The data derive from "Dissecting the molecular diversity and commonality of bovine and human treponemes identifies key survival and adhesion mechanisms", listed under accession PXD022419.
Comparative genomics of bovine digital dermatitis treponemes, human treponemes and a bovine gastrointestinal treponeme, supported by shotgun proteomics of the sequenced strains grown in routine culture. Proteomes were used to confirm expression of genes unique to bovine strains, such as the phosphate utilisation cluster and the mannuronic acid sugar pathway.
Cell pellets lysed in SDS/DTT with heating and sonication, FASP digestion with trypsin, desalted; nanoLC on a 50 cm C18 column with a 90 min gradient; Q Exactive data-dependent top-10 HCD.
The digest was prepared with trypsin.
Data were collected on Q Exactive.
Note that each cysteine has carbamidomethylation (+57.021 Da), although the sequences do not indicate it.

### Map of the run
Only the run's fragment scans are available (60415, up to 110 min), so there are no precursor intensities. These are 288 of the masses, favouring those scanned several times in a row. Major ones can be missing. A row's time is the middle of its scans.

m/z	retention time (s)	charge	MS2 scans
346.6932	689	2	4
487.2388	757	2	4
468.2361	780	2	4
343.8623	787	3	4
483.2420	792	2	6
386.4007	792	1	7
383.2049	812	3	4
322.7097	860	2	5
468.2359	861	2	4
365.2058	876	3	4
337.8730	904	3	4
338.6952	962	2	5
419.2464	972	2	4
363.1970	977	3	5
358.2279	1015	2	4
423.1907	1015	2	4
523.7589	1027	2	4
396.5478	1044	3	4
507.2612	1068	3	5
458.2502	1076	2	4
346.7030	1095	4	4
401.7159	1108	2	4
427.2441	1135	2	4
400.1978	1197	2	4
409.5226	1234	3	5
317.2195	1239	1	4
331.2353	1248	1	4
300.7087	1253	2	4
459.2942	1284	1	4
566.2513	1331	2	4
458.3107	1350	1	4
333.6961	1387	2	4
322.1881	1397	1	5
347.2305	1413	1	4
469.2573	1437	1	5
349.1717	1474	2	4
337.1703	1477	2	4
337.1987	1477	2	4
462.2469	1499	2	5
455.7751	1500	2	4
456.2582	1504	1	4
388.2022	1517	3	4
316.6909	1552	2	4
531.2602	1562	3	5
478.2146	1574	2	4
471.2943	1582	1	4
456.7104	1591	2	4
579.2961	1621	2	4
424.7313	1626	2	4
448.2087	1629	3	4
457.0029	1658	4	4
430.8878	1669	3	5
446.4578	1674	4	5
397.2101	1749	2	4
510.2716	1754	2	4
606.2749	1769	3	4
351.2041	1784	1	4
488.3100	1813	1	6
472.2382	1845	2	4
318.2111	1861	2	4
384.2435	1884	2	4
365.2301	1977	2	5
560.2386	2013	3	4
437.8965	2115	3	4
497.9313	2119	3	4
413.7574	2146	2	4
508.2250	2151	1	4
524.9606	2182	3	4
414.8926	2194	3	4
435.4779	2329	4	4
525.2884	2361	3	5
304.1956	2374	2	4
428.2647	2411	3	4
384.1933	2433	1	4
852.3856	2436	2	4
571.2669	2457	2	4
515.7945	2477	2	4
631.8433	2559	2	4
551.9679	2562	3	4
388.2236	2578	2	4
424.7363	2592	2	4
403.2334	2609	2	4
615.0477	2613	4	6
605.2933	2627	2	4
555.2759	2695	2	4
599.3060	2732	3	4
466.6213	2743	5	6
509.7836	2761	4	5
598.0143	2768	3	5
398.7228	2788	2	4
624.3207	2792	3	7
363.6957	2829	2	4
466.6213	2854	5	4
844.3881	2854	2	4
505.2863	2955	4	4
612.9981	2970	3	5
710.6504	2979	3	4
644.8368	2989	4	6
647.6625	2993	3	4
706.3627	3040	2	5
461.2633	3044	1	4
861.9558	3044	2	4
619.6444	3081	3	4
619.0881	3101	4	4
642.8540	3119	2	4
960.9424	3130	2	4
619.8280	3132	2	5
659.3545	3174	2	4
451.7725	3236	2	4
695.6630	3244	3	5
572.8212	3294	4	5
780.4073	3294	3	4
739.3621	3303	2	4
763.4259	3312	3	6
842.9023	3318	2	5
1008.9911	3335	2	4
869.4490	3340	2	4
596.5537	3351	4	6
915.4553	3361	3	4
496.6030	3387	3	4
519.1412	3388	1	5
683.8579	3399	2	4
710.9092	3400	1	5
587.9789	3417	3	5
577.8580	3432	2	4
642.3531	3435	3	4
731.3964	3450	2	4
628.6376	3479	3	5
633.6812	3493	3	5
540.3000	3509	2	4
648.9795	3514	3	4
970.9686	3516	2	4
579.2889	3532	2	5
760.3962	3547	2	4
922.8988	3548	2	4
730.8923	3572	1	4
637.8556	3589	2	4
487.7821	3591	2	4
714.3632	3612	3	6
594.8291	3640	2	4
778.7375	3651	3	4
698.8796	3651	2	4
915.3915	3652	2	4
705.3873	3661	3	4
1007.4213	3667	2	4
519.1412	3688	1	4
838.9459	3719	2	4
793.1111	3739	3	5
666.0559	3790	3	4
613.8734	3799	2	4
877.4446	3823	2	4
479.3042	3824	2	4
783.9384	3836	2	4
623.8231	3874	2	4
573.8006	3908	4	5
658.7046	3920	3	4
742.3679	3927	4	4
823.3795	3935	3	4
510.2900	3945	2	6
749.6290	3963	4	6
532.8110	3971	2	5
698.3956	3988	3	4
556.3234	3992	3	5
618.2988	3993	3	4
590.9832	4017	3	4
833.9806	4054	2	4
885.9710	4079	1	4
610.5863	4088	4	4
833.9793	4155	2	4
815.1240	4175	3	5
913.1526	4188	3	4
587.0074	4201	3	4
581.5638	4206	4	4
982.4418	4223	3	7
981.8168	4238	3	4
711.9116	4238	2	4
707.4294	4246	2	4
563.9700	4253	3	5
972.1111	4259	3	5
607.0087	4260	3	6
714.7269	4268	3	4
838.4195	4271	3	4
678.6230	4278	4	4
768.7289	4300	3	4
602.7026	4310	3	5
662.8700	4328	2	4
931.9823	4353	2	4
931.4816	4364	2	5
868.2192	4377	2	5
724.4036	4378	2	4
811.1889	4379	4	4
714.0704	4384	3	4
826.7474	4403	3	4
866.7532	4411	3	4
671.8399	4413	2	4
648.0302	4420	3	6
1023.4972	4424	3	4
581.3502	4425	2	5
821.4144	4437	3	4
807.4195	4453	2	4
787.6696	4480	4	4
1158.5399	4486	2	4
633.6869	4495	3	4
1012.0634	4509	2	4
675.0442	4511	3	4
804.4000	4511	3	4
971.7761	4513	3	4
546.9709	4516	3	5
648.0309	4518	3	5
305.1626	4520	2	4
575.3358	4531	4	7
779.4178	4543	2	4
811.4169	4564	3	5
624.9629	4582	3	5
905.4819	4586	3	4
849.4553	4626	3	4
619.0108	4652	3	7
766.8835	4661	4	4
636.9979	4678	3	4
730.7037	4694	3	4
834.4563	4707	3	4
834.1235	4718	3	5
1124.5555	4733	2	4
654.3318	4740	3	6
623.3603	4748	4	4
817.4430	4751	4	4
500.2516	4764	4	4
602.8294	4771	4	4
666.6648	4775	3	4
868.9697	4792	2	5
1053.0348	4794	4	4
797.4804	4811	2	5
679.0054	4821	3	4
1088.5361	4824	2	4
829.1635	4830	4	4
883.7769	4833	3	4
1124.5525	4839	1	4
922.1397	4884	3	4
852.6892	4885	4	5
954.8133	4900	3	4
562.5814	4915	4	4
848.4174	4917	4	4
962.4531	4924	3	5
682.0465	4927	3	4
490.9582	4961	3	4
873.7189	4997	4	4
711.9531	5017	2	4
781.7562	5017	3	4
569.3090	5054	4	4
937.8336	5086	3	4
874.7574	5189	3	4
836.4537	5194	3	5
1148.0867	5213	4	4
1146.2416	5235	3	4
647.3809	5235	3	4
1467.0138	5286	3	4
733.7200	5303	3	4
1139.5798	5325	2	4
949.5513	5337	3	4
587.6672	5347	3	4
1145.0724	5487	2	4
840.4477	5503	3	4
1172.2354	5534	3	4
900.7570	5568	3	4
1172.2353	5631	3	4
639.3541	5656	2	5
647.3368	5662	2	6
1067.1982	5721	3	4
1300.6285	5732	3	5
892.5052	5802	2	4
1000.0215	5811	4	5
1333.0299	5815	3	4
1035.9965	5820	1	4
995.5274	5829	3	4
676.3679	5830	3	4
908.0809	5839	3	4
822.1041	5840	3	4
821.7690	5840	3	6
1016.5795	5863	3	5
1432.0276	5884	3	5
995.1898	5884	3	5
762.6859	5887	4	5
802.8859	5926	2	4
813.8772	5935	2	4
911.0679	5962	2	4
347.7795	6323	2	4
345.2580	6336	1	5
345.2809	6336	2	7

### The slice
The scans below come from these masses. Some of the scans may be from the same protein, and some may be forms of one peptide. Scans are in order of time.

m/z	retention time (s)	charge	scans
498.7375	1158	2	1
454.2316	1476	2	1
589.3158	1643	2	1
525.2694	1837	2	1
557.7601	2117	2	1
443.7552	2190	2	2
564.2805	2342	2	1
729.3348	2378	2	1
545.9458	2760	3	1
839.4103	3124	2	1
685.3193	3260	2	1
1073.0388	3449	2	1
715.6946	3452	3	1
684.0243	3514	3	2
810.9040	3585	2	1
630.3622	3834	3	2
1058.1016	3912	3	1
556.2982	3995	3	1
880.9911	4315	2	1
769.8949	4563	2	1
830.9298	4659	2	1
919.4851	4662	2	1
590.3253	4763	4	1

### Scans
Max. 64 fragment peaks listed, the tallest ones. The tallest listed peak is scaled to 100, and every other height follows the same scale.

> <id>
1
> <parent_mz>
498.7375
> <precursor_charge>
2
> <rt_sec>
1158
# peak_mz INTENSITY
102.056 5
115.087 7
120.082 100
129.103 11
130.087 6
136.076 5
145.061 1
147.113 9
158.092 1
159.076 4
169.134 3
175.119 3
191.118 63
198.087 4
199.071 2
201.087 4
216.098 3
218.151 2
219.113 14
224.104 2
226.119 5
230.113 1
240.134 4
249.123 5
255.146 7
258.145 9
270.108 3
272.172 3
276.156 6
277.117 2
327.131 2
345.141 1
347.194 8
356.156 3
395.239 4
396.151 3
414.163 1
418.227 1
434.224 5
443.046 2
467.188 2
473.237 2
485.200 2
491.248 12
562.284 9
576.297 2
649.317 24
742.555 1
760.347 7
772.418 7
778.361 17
Peptide matches:
* AFESAGSAEK (99%)
Protein: Oligoendopeptidase, M3 family (TPHV1_230011, A0A0B7GTG3, Treponema phagedenis)
Matched peaks: 120.082 imm F, 191.118 a2, 649.317 y7, 778.361 y8, 219.113 b2, 491.248 y5, 129.103 y1-18, 562.284 y6, 258.145 y2-18, 147.113 y1, 347.194 y3, 760.347 y8-18, 276.156 y2, 130.087 y1-17, 102.056 imm E, 434.224 y4, 249.123 internal FE-28, 198.087 internal SAG-18, 201.087 internal AE, 159.076 internal SA, 216.098 internal SAG, 277.117 internal FE, 473.237 y5-18, 145.061 internal GS, 345.141 internal ESAG

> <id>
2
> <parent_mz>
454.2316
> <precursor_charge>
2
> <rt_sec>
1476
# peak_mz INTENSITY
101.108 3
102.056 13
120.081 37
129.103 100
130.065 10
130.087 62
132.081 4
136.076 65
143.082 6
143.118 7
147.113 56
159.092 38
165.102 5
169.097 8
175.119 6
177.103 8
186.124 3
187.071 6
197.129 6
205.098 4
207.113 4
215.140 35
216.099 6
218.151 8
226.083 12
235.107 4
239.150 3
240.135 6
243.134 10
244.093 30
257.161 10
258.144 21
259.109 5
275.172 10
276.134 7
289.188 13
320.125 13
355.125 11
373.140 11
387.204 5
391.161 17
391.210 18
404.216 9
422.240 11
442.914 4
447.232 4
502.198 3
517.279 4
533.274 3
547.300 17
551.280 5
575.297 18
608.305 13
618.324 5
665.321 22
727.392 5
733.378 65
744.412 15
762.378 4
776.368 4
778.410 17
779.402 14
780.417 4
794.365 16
Peptide matches:
* IENEFQK (99%)
Protein: Oligoendopeptidase, M3 family (TPHV1_230011, A0A0B7GTG3, Treponema phagedenis)
Matched peaks: 129.103 y1-18, 130.087 y1-17, 147.113 y1, 120.081 imm F, 215.140 a2, 665.321 y5, 258.144 y2-17, 391.161 internal NEF, 794.365 y6, 102.056 imm E, 422.240 y3, 257.161 y2-18, 275.172 y2, 243.134 b2, 551.280 y4, 533.274 y4-18, 101.108 imm K
Probably mixed in: KGIGFDAAK [z=2] - 186.124 b2, 218.151 y2, 289.188 y3, 404.216 y4, 608.305 y6, 618.324 b6, 778.410 y8

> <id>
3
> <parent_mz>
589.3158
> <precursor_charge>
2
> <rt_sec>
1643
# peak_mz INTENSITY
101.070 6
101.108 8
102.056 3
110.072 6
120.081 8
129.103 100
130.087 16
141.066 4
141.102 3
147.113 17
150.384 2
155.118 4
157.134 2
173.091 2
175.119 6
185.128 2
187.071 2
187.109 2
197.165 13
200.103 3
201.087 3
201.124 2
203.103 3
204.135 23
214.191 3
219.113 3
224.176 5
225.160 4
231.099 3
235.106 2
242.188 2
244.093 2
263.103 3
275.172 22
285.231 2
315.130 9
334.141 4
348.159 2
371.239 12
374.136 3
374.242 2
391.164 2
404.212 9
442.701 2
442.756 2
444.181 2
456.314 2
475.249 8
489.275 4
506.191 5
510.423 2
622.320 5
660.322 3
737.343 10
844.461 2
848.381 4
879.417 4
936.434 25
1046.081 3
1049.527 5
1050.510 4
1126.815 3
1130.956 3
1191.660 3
Peptide matches:
* KLAQDFAEAGK (99%)
Protein: Oligoendopeptidase, M3 family (TPHV1_230011, A0A0B7GTG3, Treponema phagedenis)
Matched peaks: 129.103 y1-18, 936.434 y9, 204.135 y2, 275.172 y3, 147.113 y1, 130.087 y1-17, 737.343 y7, 404.212 y4, 315.130 internal AQD, 475.249 y5, 120.081 imm F, 101.108 a1, 101.070 imm Q, 622.320 y6, 1049.527 y10, 224.176 b2-18, 848.381 y8-17, 225.160 b2-17, 334.141 internal DFA, 200.103 internal AQ, 102.056 imm E, 219.113 internal FA, 201.087 internal AE, 214.191 a2, 263.103 internal DF, 244.093 internal QD, 173.091 internal AE-28, 348.159 internal FAE, 185.128 internal LA, 157.134 internal LA-28, 235.106 internal DF-28, 242.188 b2, 391.164 internal QDF, 187.109 y2-17, 285.231 a3

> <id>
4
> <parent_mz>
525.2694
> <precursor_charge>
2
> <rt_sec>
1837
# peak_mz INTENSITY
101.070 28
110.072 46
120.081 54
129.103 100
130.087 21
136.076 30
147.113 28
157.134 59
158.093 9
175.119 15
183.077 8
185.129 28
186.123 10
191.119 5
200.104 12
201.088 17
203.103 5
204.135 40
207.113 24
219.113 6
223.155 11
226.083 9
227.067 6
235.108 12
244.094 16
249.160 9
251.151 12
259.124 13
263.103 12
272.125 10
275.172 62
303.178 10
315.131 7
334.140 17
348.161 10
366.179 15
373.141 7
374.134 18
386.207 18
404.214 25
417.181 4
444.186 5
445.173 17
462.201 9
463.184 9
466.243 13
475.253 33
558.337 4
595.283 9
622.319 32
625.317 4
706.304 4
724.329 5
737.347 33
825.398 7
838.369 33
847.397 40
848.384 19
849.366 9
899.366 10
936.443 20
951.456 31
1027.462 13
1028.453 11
Against scan 3, the neutral mass is about 128.09 Da lighter. Shared peaks include that scan's y1, y2, y3, y4, y5, y6, y7 and y9.
Peptide matches:
* LAQDFAEAGK (99%)
Protein: Oligoendopeptidase, M3 family (TPHV1_230011, A0A0B7GTG3, Treponema phagedenis)
Matched peaks: 129.103 y1-18, 275.172 y3, 157.134 a2, 120.081 imm F, 204.135 y2, 847.397 y8-18, 737.347 y7, 475.253 y5, 622.319 y6, 101.070 imm Q, 147.113 y1, 185.129 b2, 404.214 y4, 130.087 y1-17, 936.443 y9, 848.384 y8-17, 386.207 y4-18, 201.088 internal AE, 334.140 internal DFA, 244.094 internal QD, 235.108 internal DF-28, 200.104 internal AQ, 263.103 internal DF, 272.125 internal AEA, 186.123 y2-18, 463.184 internal DFAE, 462.201 internal AQDF, 183.077 internal AE-18, 315.131 internal AQD, 219.113 internal FA, 191.119 internal FA-28
Probably mixed in: MKDLHINEEYAGR [z=3] - 175.119 y1, 303.178 y3, 466.243 y4, 595.283 y5, 625.317 b5, 724.329 y6, 838.369 y7, 951.456 y8

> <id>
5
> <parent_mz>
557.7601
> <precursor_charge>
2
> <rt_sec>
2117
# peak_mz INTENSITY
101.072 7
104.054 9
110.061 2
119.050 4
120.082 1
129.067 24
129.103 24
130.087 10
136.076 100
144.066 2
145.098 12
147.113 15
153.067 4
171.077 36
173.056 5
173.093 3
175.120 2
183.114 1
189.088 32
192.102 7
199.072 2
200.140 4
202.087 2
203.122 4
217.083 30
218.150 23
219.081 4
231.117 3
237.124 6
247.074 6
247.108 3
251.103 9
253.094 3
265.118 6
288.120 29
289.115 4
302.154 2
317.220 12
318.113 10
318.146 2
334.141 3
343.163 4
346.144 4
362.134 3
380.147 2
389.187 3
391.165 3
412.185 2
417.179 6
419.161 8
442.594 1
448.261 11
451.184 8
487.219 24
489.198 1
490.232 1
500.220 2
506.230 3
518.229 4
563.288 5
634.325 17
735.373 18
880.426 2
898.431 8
Peptide matches:
* TDYTADMVAK (99%)
Protein: Oligoendopeptidase, M3 family (TPHV1_230011, A0A0B7GTG3, Treponema phagedenis)
Matched peaks: 136.076 imm Y, 189.088 a2, 217.083 b2, 288.120 internal TAD, 129.103 y1-18, 218.150 y2, 735.373 y7, 634.325 y6, 147.113 y1, 145.098 internal TA-28, 317.220 y3, 448.261 y4, 318.113 internal ADM, 130.087 y1-17, 104.054 imm M, 451.184 internal DYTA, 419.161 internal TADM, 898.431 y8, 237.124 internal YT-28, 247.074 internal DM, 265.118 internal YT, 417.179 internal ADMV, 563.288 y5, 346.144 internal DMV, 200.140 y2-18, 203.122 internal MV-28, 219.081 internal DM-28, 231.117 internal MV, 247.108 internal YT-18, 173.093 internal TA, 362.134 b3-18, 199.072 b2-18, 380.147 b3, 880.426 y8-18, 302.154 internal MVA

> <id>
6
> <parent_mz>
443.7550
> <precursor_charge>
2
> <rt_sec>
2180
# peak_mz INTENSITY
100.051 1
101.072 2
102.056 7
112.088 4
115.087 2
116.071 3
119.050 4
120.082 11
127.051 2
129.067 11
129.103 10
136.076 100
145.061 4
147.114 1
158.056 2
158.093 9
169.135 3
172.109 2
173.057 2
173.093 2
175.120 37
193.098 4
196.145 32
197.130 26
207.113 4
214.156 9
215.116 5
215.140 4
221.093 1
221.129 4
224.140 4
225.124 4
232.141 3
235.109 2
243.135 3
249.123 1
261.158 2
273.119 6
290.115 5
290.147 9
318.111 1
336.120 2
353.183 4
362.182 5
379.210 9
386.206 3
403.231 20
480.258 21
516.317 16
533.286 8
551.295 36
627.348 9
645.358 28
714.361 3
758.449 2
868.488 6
Peptide matches:
* QIEIIDR (99%)
Protein: Oligoendopeptidase, M3 family (TPHV1_230011, A0A0B7GTG3, Treponema phagedenis)
Matched peaks: 175.120 y1, 645.358 y5, 403.231 y3, 516.317 y4, 290.147 y2, 158.093 y1-17, 214.156 a2, 627.348 y5-18, 102.056 imm E, 273.119 y2-17, 224.140 b2-18, 112.088 imm R-17, 353.183 b3-18, 225.124 b2-17, 386.206 y3-17, 101.072 a1, 758.449 y6
Probably mixed in: DGYATFGR [z=2] - 173.057 b2, 232.141 y2, 336.120 b3, 379.210 y3, 480.258 y4, 551.295 y5, 714.361 y6

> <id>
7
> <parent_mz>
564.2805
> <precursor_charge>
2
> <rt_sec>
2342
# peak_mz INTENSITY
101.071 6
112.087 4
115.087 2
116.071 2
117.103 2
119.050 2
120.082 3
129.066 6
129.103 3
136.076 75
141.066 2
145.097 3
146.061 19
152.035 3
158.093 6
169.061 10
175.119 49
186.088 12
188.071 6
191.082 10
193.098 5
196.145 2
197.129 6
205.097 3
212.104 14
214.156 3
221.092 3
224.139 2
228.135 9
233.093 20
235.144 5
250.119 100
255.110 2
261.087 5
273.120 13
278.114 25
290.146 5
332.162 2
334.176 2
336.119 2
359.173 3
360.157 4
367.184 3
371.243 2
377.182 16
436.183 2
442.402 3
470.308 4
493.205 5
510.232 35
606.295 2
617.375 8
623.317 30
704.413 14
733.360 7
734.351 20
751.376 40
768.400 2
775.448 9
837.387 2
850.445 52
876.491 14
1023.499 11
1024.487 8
Peptide matches:
* NYVQLGYDR (99%)
Protein: Oligoendopeptidase, M3 family (TPHV1_230011, A0A0B7GTG3, Treponema phagedenis)
Matched peaks: 250.119 a2, 136.076 imm Y, 850.445 y7, 175.119 y1, 751.376 y6, 510.232 y4, 623.317 y5, 278.114 b2, 734.351 y6-17, 377.182 b3, 273.120 y2-17, 228.135 internal VQ, 733.360 y6-18, 158.093 y1-17, 101.071 imm Q, 261.087 b2-17, 493.205 y4-17, 193.098 internal GY-28, 290.146 y2, 112.087 imm R-17, 360.157 b3-17, 367.184 y6-18^2, 359.173 b3-18, 221.092 internal GY, 334.176 internal LGY, 336.119 internal GYD, 436.183 y3-17, 606.295 y5-17

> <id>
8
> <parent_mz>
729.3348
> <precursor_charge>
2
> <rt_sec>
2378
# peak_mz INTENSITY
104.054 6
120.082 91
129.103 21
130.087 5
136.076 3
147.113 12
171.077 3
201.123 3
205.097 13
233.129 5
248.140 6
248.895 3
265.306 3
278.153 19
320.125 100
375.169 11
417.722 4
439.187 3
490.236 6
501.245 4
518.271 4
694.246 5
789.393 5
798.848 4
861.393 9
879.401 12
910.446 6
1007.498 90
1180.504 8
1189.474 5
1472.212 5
Peptide matches:
* FGDMPYTRPDMK (99%)
Protein: Oligoendopeptidase, M3 family (TPHV1_230011, A0A0B7GTG3, Treponema phagedenis)
Matched peaks: 320.125 b3, 120.082 imm F, 1007.498 y8, 129.103 y1-18, 278.153 y2, 205.097 b2, 147.113 y1, 375.169 y3-18, 1180.504 b10, 490.236 y4, 910.446 y7, 104.054 imm M, 130.087 y1-17, 518.271 internal PYTR, 136.076 imm Y

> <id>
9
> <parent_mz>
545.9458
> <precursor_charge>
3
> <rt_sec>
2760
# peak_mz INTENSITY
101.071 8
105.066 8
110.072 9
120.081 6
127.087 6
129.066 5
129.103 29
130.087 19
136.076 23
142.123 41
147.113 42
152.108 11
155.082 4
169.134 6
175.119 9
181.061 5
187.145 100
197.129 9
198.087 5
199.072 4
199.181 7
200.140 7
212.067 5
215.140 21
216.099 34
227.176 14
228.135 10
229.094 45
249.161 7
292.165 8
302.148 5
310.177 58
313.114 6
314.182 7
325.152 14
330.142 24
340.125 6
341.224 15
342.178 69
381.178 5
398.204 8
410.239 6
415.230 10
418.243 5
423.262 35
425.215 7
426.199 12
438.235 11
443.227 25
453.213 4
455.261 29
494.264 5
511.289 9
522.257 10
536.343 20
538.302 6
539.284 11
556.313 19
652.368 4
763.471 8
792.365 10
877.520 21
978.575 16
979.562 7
Peptide matches:
* TLSQLGPFMQDKDR (90%)
Protein: Oligoendopeptidase, M3 family (TPHV1_230011, A0A0B7GTG3, Treponema phagedenis)
Matched peaks: 187.145 a2, 215.140 b2, 792.365 y6, 197.129 b2-18, 175.119 y1, 101.071 imm Q, 120.081 imm F, 418.243 y3
Probably mixed in: ITNNLLIYK [z=2] - 147.113 y1, 310.177 y2, 423.262 y3, 443.227 b4, 536.343 y4, 763.471 y6, 877.520 y7

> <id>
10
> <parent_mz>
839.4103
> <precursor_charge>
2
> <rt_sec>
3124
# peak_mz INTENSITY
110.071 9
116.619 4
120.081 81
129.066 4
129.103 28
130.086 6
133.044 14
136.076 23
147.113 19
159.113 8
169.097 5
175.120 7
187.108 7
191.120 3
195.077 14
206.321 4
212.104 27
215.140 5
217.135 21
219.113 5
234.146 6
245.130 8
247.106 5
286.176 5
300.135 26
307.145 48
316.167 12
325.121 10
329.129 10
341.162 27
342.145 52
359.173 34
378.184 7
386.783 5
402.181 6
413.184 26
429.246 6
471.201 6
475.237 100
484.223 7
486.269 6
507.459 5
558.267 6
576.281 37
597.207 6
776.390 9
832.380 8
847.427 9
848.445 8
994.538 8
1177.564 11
Peptide matches:
* NPFAAGCIASITPACK (99%)
Protein: Oligoendopeptidase, M3 family (TPHV1_230011, A0A0B7GTG3, Treponema phagedenis)
Matched peaks: 475.237 y4, 120.081 imm F, 342.145 b3-17, 307.145 y2, 576.281 y5, 359.173 b3, 129.103 y1-18, 341.162 b3-18, 212.104 b2, 413.184 b4-17, 217.135 internal PF-28, 147.113 y1, 195.077 b2-17, 133.044 imm C(cam), 316.167 internal PFA, 1177.564 y11, 329.129 internal PAC, 847.427 y8, 776.390 y7, 245.130 internal PF, 378.184 y3, 484.223 b5-17, 130.086 y1-17, 558.267 b6, 402.181 internal AGCI, 219.113 internal FA, 169.097 internal PA, 215.140 internal IT, 129.066 internal AG, 191.120 internal FA-28

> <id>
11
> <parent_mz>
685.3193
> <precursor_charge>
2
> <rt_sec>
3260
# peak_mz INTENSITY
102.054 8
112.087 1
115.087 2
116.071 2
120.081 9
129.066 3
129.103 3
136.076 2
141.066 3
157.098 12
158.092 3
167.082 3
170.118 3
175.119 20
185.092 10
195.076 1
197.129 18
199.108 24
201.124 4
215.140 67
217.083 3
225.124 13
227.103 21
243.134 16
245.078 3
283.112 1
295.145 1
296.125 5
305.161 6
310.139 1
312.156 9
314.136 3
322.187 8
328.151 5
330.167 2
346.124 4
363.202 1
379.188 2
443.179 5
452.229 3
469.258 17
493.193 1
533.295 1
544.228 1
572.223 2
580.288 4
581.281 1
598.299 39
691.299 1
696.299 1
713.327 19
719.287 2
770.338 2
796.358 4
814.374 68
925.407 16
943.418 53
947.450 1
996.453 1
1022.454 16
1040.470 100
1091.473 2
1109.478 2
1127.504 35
Peptide matches:
* ELSPETDEFFR (99%)
Protein: Oligoendopeptidase, M3 family (TPHV1_230011, A0A0B7GTG3, Treponema phagedenis)
Matched peaks: 1040.470 y8, 814.374 y6, 215.140 a2, 943.418 y7, 598.299 y4, 1127.504 y9, 199.108 internal PE-28, 227.103 internal PE, 175.119 y1, 713.327 y5, 469.258 y3, 243.134 b2, 1022.454 y8-18, 925.407 y7-18, 225.124 b2-18, 157.098 internal SP-28, 185.092 internal SP, 120.081 imm F, 312.156 b3-18, 102.054 a1, 322.187 y2, 305.161 y2-17, 443.179 internal PETD, 328.151 internal PET, 296.125 internal SPE-18, 346.124 internal ETD, 796.358 y6-18, 201.124 internal LS, 580.288 y4-18, 245.078 internal DE, 314.136 internal SPE, 217.083 internal TD, 452.229 y3-17, 158.092 y1-17, 167.082 internal SP-18, 572.223 internal PETDE, 330.167 b3, 719.287 internal PETDEF, 112.087 imm R-17, 696.299 y5-17, 493.193 internal TDEF, 295.145 internal FF, 310.139 internal PET-18

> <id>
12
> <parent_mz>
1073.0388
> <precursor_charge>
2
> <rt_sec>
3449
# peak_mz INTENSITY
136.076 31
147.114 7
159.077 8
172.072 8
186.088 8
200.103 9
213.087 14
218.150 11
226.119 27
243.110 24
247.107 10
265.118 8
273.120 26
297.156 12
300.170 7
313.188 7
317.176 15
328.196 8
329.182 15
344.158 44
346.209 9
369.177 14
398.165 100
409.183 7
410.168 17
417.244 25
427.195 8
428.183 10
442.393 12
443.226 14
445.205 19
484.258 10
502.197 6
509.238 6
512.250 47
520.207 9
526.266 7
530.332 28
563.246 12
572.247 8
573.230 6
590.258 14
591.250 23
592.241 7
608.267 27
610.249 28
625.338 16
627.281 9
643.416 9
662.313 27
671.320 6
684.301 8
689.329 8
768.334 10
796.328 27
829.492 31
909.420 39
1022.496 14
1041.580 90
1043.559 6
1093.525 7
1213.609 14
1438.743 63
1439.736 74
Peptide matches:
* YTTGNAVPQGDPDWIIAQAK (99%)
Protein: Oligoendopeptidase, M3 family (TPHV1_230011, A0A0B7GTG3, Treponema phagedenis)
Matched peaks: 398.165 internal PQGD, 1041.580 y9, 1439.736 y13 13C, 1438.743 y13, 512.250 internal PDWI, 344.158 internal TGNA, 829.492 y7, 136.076 imm Y, 530.332 y5, 610.249 internal PQGDPD, 608.267 b6, 273.120 internal TGN, 417.244 y4, 243.110 internal GNA, 591.250 b6-17, 625.338 internal PDWII, 329.182 y3-17, 1213.609 y11, 590.258 b6-18, 218.150 y2, 247.107 b2-18, 643.416 y6, 520.207 b5-17, 346.209 y3, 265.118 b2, 689.329 b7-18, 328.196 y3-18, 313.188 internal IAQ, 147.114 y1

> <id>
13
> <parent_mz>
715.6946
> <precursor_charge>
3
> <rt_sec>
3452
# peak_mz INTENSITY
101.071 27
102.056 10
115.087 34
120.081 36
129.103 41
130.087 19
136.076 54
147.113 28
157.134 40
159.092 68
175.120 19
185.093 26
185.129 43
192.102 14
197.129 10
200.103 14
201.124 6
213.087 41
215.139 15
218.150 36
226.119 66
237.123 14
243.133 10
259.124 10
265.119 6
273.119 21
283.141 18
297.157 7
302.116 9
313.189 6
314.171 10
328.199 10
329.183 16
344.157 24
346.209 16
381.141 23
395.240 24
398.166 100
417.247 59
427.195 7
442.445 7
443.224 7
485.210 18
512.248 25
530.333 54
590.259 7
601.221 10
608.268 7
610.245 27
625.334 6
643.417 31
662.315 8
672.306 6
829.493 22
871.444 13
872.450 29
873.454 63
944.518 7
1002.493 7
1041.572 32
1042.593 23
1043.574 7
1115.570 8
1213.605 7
The same neutral mass as scan 12, in a different charge state and at about the same time. Shared peaks include scan 12's y1, y2, y3, y4, y5, y6, y7 and y9.
Peptide matches:
* YTTGNAVPQGDPDWIIAQAK (99%)
Protein: Oligoendopeptidase, M3 family (TPHV1_230011, A0A0B7GTG3, Treponema phagedenis)
Matched peaks: 398.166 internal PQGD, 159.092 imm W, 417.247 y4, 530.333 y5, 136.076 imm Y, 129.103 y1-18, 218.150 y2, 1041.572 y9, 643.417 y6, 147.113 y1, 610.245 internal PQGDPD, 101.071 imm Q, 512.248 internal PDWI, 344.157 internal TGNA, 829.493 y7, 273.119 internal TGN, 130.087 y1-17, 283.141 internal PQG, 346.209 y3, 329.183 y3-17, 237.123 a2, 328.199 y3-18, 590.259 b6-18, 944.518 y8, 608.268 b6, 265.119 b2, 313.189 internal IAQ, 201.124 y2-17, 625.334 internal PDWII

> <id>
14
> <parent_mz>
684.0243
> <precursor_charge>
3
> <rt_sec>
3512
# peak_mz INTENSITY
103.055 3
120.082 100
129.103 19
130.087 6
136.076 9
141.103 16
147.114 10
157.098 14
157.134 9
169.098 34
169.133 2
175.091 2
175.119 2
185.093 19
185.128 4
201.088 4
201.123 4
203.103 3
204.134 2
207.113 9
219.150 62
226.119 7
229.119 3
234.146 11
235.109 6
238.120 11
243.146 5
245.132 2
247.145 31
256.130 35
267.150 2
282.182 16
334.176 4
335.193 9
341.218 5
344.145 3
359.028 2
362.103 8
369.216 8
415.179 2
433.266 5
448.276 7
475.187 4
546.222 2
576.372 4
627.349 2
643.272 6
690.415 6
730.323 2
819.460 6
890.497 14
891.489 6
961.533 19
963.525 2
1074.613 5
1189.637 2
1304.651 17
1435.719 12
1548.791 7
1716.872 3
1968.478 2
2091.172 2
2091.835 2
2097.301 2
Peptide matches:
* VFSPAIMDDLAAENKLTSK (99%)
Protein: Oligoendopeptidase, M3 family (TPHV1_230011, A0A0B7GTG3, Treponema phagedenis)
Matched peaks: 120.082 imm F, 219.150 a2, 256.130 internal SPA, 169.098 internal PA, 247.145 b2, 129.103 y1-18, 185.093 internal SP, 961.533 y9, 1304.651 y12, 282.182 internal PAI, 141.103 internal PA-28, 890.497 y8, 157.098 internal SP-28, 1435.719 y13, 238.120 internal SPA-18, 234.146 y2, 147.114 y1, 207.113 internal FS-28, 335.193 y3, 157.134 internal AI-28, 362.103 internal MDD, 369.216 internal SPAI, 1548.791 y14, 448.276 y4, 130.087 y1-17, 643.272 internal PAIMDD, 690.415 y6, 235.109 internal FS, 819.460 y7, 243.146 internal NK, 1074.613 y10, 334.176 b3, 475.187 internal IMDD, 576.372 y5, 201.123 internal DL-28, 201.088 internal AE, 185.128 internal AI, 344.145 internal DDL, 229.119 internal DL, 1716.872 y16, 1189.637 y11, 245.132 internal IM

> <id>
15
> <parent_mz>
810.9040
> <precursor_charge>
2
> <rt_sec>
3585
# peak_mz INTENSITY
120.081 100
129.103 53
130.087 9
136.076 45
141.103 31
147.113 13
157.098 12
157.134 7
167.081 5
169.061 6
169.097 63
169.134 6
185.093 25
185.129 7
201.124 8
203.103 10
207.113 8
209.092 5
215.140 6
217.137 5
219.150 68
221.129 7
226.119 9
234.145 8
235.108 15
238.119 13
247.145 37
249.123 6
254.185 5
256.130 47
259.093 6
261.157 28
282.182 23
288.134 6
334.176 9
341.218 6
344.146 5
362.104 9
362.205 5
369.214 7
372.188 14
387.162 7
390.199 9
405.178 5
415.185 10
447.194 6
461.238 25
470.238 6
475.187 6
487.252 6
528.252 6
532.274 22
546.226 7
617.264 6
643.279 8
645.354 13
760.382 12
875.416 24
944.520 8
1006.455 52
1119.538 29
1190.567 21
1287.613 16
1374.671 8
Relative to scan 14, the neutral mass is about 429.26 Da lighter. Recurring here: scan 14's b2, b3 and y1. Shifted by that mass: scan 14's y6 to 261.157 (y2 here), y7 to 390.199 (y3 here), y8 to 461.238 (y4 here), y9 to 532.274 (y5 here), y10 to 645.354 (y6 here).
Peptide matches:
* VFSPAIMDDLAAENK (99%)
Protein: Oligoendopeptidase, M3 family (TPHV1_230011, A0A0B7GTG3, Treponema phagedenis)
Matched peaks: 120.081 imm F, 219.150 a2, 169.097 internal PA, 129.103 y1-18, 1006.455 y9, 256.130 internal SPA, 247.145 b2, 141.103 internal PA-28, 1119.538 y10, 261.157 y2, 461.238 y4, 185.093 internal SP, 875.416 y8, 282.182 internal PAI, 532.274 y5, 1190.567 y11, 1287.613 y12, 235.108 internal FS, 372.188 y3-18, 238.119 internal SPA-18, 147.113 y1, 645.354 y6, 157.098 internal SP-28, 760.382 y7, 415.185 internal DDLA, 390.199 y3, 334.176 b3, 130.087 y1-17, 362.104 internal MDD, 1374.671 y13, 643.279 internal PAIMDD, 207.113 internal FS-28, 157.134 internal AI-28, 369.214 internal SPAI, 185.129 internal AI, 528.252 internal PAIMD, 475.187 internal IMDD, 344.146 internal DDL, 167.081 internal SP-18

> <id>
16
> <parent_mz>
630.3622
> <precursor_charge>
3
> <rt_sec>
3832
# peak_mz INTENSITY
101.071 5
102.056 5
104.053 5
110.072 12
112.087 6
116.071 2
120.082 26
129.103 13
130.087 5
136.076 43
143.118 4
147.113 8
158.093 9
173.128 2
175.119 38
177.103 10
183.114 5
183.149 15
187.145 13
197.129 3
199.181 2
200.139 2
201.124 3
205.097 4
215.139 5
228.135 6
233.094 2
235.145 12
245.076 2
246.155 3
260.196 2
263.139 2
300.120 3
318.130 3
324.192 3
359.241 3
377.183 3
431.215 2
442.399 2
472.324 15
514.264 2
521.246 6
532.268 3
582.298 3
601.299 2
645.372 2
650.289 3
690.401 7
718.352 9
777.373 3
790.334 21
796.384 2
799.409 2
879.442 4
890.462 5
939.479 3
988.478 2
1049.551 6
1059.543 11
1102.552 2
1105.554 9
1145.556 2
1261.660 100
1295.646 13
Peptide matches:
* KQIYDEIVPISTELLK (90%)
Protein: Oligoendopeptidase, M3 family (TPHV1_230011, A0A0B7GTG3, Treponema phagedenis)
Matched peaks: 136.076 imm Y, 129.103 y1-18, 187.145 y3^2, 147.113 y1, 690.401 y6, 101.071 imm Q, 102.056 imm E, 130.087 y1-17, 890.462 b7, 777.373 b6, 260.196 y2

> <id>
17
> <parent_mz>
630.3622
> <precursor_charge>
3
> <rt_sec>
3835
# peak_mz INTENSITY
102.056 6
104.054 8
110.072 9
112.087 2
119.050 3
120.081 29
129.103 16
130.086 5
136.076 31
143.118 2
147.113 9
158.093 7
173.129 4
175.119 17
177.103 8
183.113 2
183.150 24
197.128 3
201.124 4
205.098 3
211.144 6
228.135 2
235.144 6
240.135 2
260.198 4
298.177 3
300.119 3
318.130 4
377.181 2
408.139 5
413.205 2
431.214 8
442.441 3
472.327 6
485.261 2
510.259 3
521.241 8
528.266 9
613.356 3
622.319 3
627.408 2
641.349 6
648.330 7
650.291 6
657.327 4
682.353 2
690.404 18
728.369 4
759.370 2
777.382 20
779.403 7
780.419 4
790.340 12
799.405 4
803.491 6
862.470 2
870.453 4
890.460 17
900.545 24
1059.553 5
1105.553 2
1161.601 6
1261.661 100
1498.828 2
The same precursor as scan 16 and at about the same time. Recurring here: that scan's b6, b7, y1, y2 and y6.
Peptide matches:
* KQIYDEIVPISTELLK (99%)
Protein: Oligoendopeptidase, M3 family (TPHV1_230011, A0A0B7GTG3, Treponema phagedenis)
Matched peaks: 136.076 imm Y, 900.545 y8, 777.382 b6, 690.404 y6, 890.460 b7, 129.103 y1-18, 147.113 y1, 528.266 internal PISTE, 431.214 internal ISTE, 648.330 b5, 102.056 imm E, 641.349 internal PISTEL, 803.491 y7, 130.086 y1-17, 408.139 internal YDE, 318.130 internal STE, 260.198 y2, 298.177 internal PIS, 300.119 internal STE-18, 862.470 a7, 240.135 b2-17, 759.370 b6-18

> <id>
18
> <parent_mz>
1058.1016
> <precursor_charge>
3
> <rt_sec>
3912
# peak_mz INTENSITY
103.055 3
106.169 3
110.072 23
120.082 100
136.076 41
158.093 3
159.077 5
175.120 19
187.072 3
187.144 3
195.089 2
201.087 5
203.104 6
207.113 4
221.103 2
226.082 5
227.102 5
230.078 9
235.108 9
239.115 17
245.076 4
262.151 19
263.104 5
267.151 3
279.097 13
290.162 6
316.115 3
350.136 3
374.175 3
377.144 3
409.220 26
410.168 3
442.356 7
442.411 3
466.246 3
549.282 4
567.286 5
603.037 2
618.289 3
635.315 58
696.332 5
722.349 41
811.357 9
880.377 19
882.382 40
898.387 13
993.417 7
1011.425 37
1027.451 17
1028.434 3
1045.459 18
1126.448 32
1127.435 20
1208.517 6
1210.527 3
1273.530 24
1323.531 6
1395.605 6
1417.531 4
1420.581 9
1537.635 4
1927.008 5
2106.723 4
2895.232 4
Peptide matches:
* HTINTEDSFYDAENDFFDECSPEFSR (99%)
Protein: Oligoendopeptidase, M3 family (TPHV1_230011, A0A0B7GTG3, Treponema phagedenis)
Matched peaks: 120.082 imm F, 635.315 y5, 136.076 imm Y, 722.349 y6, 882.382 y7, 1011.425 y8, 1126.448 y9, 409.220 y3, 1273.530 y10, 110.072 imm H, 880.377 b8-18, 262.151 y2, 175.120 y1, 1045.459 b9, 239.115 b2, 1027.451 b9-18, 898.387 b8, 279.097 internal YD, 811.357 b7, 230.078 internal ND, 235.108 internal SF, 1420.581 y11, 993.417 y8-18, 1323.531 b11, 1208.517 b10, 201.087 internal AE, 227.102 internal PE, 159.077 internal DA-28, 263.104 internal DF, 567.286 b5, 696.332 b6, 245.076 internal ED, 549.282 b5-18, 207.113 internal SF-28, 1028.434 b9-17, 187.072 internal DA, 377.144 internal NDF, 350.136 internal DSF, 410.168 internal DFF, 466.246 b4, 374.175 internal PEF, 618.289 y5-17, 158.093 y1-17, 316.115 internal DAE, 221.103 b2-18

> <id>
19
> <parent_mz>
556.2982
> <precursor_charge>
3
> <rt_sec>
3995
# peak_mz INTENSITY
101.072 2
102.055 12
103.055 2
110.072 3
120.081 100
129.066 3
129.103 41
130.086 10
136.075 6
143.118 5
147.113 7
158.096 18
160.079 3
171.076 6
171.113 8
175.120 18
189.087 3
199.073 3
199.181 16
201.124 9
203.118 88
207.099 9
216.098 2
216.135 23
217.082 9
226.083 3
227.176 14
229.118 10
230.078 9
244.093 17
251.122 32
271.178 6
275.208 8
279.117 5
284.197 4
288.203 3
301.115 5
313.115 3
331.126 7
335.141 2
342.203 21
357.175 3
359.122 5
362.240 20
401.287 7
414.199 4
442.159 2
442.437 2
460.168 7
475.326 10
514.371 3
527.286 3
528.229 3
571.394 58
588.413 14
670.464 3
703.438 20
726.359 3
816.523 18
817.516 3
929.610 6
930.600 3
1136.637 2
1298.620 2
Peptide matches:
* FMTDNELLDLLSKK (99%)
Protein: Oligoendopeptidase, M3 family (TPHV1_230011, A0A0B7GTG3, Treponema phagedenis)
Matched peaks: 120.081 imm F, 129.103 y1-18, 251.122 a2, 362.240 y3, 703.438 y6, 816.523 y7, 588.413 y5, 102.055 imm E, 475.326 y4, 130.086 y1-17, 275.208 y2, 147.113 y1, 460.168 internal TDNE, 331.126 internal TDN, 929.610 y8, 359.122 internal DNE, 279.117 b2, 357.175 internal NEL, 313.115 internal TDN-18
Probably mixed in: LLDQGIAGDNVGLLLR [z=3] - 175.120 y1, 227.176 b2, 288.203 y2, 342.203 b3, 401.287 y3, 514.371 y4, 527.286 b5, 571.394 y5, 670.464 y6

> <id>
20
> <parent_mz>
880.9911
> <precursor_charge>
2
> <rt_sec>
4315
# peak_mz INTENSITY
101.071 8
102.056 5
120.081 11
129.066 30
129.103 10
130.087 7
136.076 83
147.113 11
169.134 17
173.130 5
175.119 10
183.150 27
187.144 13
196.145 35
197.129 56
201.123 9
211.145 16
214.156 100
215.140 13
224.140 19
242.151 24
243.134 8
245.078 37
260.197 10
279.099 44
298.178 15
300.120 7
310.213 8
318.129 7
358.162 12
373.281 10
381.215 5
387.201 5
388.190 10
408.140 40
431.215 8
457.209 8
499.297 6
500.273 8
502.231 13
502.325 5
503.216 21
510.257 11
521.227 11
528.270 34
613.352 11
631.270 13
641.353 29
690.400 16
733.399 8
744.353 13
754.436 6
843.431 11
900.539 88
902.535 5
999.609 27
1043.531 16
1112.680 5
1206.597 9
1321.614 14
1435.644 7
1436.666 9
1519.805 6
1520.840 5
Compared with scan 16, this peptide measures about 128.10 Da lighter. The peaks in common include that scan's y1, y2 and y6.
Peptide matches:
* QIYDEIVPISTELLK (99%)
Protein: Oligoendopeptidase, M3 family (TPHV1_230011, A0A0B7GTG3, Treponema phagedenis)
Matched peaks: 214.156 a2, 900.539 y8, 136.076 imm Y, 197.129 internal VP, 279.099 internal YD, 408.140 internal YDE, 245.078 internal DE, 528.270 internal PISTE, 641.353 internal PISTEL, 183.150 internal PI-28, 999.609 y9, 242.151 b2, 503.216 b4-17, 224.140 b2-18, 169.134 internal VP-28, 690.400 y6, 211.145 internal PI, 298.178 internal PIS, 215.140 internal EI-28, 744.353 b6-18, 631.270 b5-18, 502.231 b4-18, 358.162 internal DEI, 521.227 internal IYDE, 147.113 y1, 843.431 b7-18, 260.197 y2, 388.190 b3-17, 129.103 y1-18, 373.281 y3, 201.123 internal IS, 431.215 internal ISTE, 310.213 internal IVP, 101.071 a1, 243.134 internal EI, 300.120 internal STE-18, 318.129 internal STE, 130.087 y1-17, 502.325 y4, 173.130 internal IS-28, 387.201 b3-18, 102.056 imm E

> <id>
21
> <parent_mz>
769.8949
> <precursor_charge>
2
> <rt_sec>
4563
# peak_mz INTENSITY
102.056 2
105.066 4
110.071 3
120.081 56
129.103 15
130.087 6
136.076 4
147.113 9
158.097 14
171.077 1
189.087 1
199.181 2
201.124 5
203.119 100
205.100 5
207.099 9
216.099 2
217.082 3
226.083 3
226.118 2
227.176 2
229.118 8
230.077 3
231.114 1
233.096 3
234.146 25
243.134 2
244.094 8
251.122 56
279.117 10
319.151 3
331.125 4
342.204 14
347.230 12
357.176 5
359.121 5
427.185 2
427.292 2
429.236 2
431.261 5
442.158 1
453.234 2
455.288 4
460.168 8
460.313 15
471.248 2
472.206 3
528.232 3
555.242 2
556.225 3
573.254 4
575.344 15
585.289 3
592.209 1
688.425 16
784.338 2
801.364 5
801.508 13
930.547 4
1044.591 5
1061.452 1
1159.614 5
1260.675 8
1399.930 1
Against scan 19, the neutral mass is about 128.10 Da lighter. Recurring here: scan 19's b2 and y1. Shifted by that mass: that scan's y3 to 234.146 (y2 here), y4 to 347.230 (y3 here), y5 to 460.313 (y4 here), y6 to 575.344 (y5 here), y7 to 688.425 (y6 here).
Peptide matches:
* FMTDNELLDLLSK (99%)
Protein: Oligoendopeptidase, M3 family (TPHV1_230011, A0A0B7GTG3, Treponema phagedenis)
Matched peaks: 251.122 a2, 120.081 imm F, 234.146 y2, 688.425 y6, 129.103 y1-18, 575.344 y5, 460.313 y4, 342.204 internal LLD, 801.508 y7, 347.230 y3, 279.117 b2, 147.113 y1, 229.118 internal LD, 244.094 internal NE, 1260.675 y11, 460.168 internal TDNE, 130.087 y1-17, 201.124 internal LS, 205.100 internal MT-28, 1044.591 y9, 359.121 internal DNE, 1159.614 y10, 357.176 internal NEL, 331.125 internal TDN, 930.547 y8, 455.288 internal LLDL, 230.077 internal DN, 233.096 internal MT, 472.206 internal DNEL, 217.082 internal TD, 226.083 internal NE-18, 199.181 internal LL-28, 429.236 internal DLLS, 471.248 internal ELLD, 216.099 internal NE-28, 227.176 internal LL, 102.056 imm E, 243.134 internal EL, 1061.452 b9-18, 592.209 b5-17, 189.087 internal TD-28

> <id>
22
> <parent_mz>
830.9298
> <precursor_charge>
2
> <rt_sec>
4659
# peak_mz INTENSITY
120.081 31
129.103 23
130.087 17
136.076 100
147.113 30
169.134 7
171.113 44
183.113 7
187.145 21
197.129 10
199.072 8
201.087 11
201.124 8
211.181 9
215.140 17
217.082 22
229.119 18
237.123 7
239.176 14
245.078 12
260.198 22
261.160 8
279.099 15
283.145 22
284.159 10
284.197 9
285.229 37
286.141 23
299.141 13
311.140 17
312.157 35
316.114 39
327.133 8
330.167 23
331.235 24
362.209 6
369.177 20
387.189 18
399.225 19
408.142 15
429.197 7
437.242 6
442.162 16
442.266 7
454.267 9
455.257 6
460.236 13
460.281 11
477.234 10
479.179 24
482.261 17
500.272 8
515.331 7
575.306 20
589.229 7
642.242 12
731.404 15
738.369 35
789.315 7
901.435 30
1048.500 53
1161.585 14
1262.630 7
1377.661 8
Peptide matches:
* LGLDTLFYYDEALK (99%)
Protein: Oligoendopeptidase, M3 family (TPHV1_230011, A0A0B7GTG3, Treponema phagedenis)
Matched peaks: 136.076 imm Y, 1048.500 y8, 171.113 b2, 316.114 internal DEA, 312.157 internal LDT-18, 738.369 y6, 120.081 imm F, 901.435 y7, 147.113 y1, 331.235 y3, 479.179 internal YDEA, 330.167 internal LDT, 286.141 internal GLD, 129.103 y1-18, 283.145 internal FY-28, 217.082 internal DT, 260.198 y2, 187.145 internal TL-28, 575.306 y5, 399.225 b4, 229.119 internal LD, 387.189 internal GLDT, 482.261 b5-18, 215.140 internal TL, 311.140 internal FY, 130.087 y1-17, 442.162 internal YYD, 408.142 internal YDE, 279.099 internal YD, 1161.585 y9, 299.141 internal YY-28, 245.078 internal DE, 201.087 internal EA, 460.281 y4, 477.234 internal DTLF, 197.129 internal TL-18, 284.197 b3, 1377.661 y11, 201.124 internal LD-28, 500.272 b5, 261.160 internal LF, 199.072 internal DT-18, 327.133 internal YY, 429.197 internal DEAL, 589.229 internal FYYD, 442.266 y4-18, 1262.630 y10, 362.209 internal TLF

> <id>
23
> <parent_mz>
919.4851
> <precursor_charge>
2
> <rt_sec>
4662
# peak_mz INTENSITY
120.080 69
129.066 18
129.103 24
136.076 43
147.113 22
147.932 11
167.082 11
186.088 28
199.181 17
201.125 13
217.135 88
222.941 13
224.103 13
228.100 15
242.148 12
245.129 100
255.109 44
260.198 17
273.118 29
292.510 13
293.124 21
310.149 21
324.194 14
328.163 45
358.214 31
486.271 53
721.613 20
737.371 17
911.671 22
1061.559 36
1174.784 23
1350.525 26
Peptide matches:
* AGGSMPFLQLVEYANLK (90%)
Protein: Oligoendopeptidase, M3 family (TPHV1_230011, A0A0B7GTG3, Treponema phagedenis)
Matched peaks: 120.080 imm F, 486.271 internal PFLQ, 255.109 b4-18, 136.076 imm Y, 358.214 internal PFL, 273.118 b4, 186.088 b3, 129.103 y1-18, 147.113 y1, 129.066 b2, 260.198 y2

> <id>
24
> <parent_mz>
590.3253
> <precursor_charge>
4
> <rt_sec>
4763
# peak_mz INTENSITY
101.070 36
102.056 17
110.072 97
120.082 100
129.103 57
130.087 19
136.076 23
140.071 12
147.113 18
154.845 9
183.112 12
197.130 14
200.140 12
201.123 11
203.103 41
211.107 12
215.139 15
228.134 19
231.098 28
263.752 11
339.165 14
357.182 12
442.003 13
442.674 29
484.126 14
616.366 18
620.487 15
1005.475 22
Peptide matches:
* TELEKEFGAHIFNLIEVQLK (60%)
* other (40%)
Protein: Oligoendopeptidase, M3 family (TPHV1_230011, A0A0B7GTG3, Treponema phagedenis), if the peptide is right
Matched peaks: 120.082 imm F, 110.072 imm H, 129.103 y1-18, 203.103 a2, 101.070 imm Q, 231.098 b2, 1005.475 b9, 130.087 y1-17, 228.134 internal NL, 616.366 y5, 147.113 y1, 102.056 imm E, 200.140 internal NL-28

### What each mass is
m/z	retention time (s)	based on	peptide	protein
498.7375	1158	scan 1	AFESAGSAEK	Oligoendopeptidase, M3 family (A0A0B7GTG3)
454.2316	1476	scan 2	IENEFQK	Oligoendopeptidase, M3 family (A0A0B7GTG3)
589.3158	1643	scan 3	KLAQDFAEAGK	Oligoendopeptidase, M3 family (A0A0B7GTG3)
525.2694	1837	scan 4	LAQDFAEAGK	Oligoendopeptidase, M3 family (A0A0B7GTG3)
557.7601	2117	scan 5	TDYTADMVAK	Oligoendopeptidase, M3 family (A0A0B7GTG3)
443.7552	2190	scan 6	QIEIIDR	Oligoendopeptidase, M3 family (A0A0B7GTG3)
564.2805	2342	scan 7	NYVQLGYDR	Oligoendopeptidase, M3 family (A0A0B7GTG3)
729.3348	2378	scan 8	FGDMPYTRPDMK	Oligoendopeptidase, M3 family (A0A0B7GTG3)
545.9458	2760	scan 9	TLSQLGPFMQDKDR	Oligoendopeptidase, M3 family (A0A0B7GTG3)
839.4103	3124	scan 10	NPFAAGCIASITPACK	Oligoendopeptidase, M3 family (A0A0B7GTG3)
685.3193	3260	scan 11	ELSPETDEFFR	Oligoendopeptidase, M3 family (A0A0B7GTG3)
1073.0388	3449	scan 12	YTTGNAVPQGDPDWIIAQAK	Oligoendopeptidase, M3 family (A0A0B7GTG3)
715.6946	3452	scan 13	YTTGNAVPQGDPDWIIAQAK	Oligoendopeptidase, M3 family (A0A0B7GTG3)
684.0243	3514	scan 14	VFSPAIMDDLAAENKLTSK	Oligoendopeptidase, M3 family (A0A0B7GTG3)
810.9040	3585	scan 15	VFSPAIMDDLAAENK	Oligoendopeptidase, M3 family (A0A0B7GTG3)
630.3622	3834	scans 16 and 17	KQIYDEIVPISTELLK	Oligoendopeptidase, M3 family (A0A0B7GTG3)
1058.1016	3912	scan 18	HTINTEDSFYDAENDFFDECSPEFSR	Oligoendopeptidase, M3 family (A0A0B7GTG3)
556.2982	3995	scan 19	FMTDNELLDLLSKK	Oligoendopeptidase, M3 family (A0A0B7GTG3)
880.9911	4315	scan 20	QIYDEIVPISTELLK	Oligoendopeptidase, M3 family (A0A0B7GTG3)
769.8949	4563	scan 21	FMTDNELLDLLSK	Oligoendopeptidase, M3 family (A0A0B7GTG3)
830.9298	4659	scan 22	LGLDTLFYYDEALK	Oligoendopeptidase, M3 family (A0A0B7GTG3)
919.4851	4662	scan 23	AGGSMPFLQLVEYANLK	Oligoendopeptidase, M3 family (A0A0B7GTG3)
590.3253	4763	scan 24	TELEKEFGAHIFNLIEVQLK (uncertain)	Oligoendopeptidase, M3 family (A0A0B7GTG3), if the peptide is right

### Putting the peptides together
- Scans 1, 2, 3, 4, 5, 6, 7, 8, 9, 10, 11, 12, 13, 14, 15, 16, 17, 18, 19, 20, 21, 22 and 23: 21 peptides of Oligoendopeptidase, M3 family (TPHV1_230011, A0A0B7GTG3, Treponema phagedenis). These scans cover residues 15-54, 73-105, 134-152, 170-183, 226-234, 238-247, 250-265, 271-304, 309-333 and 533-565 of its 576 residues. Scan 24 may belong here too.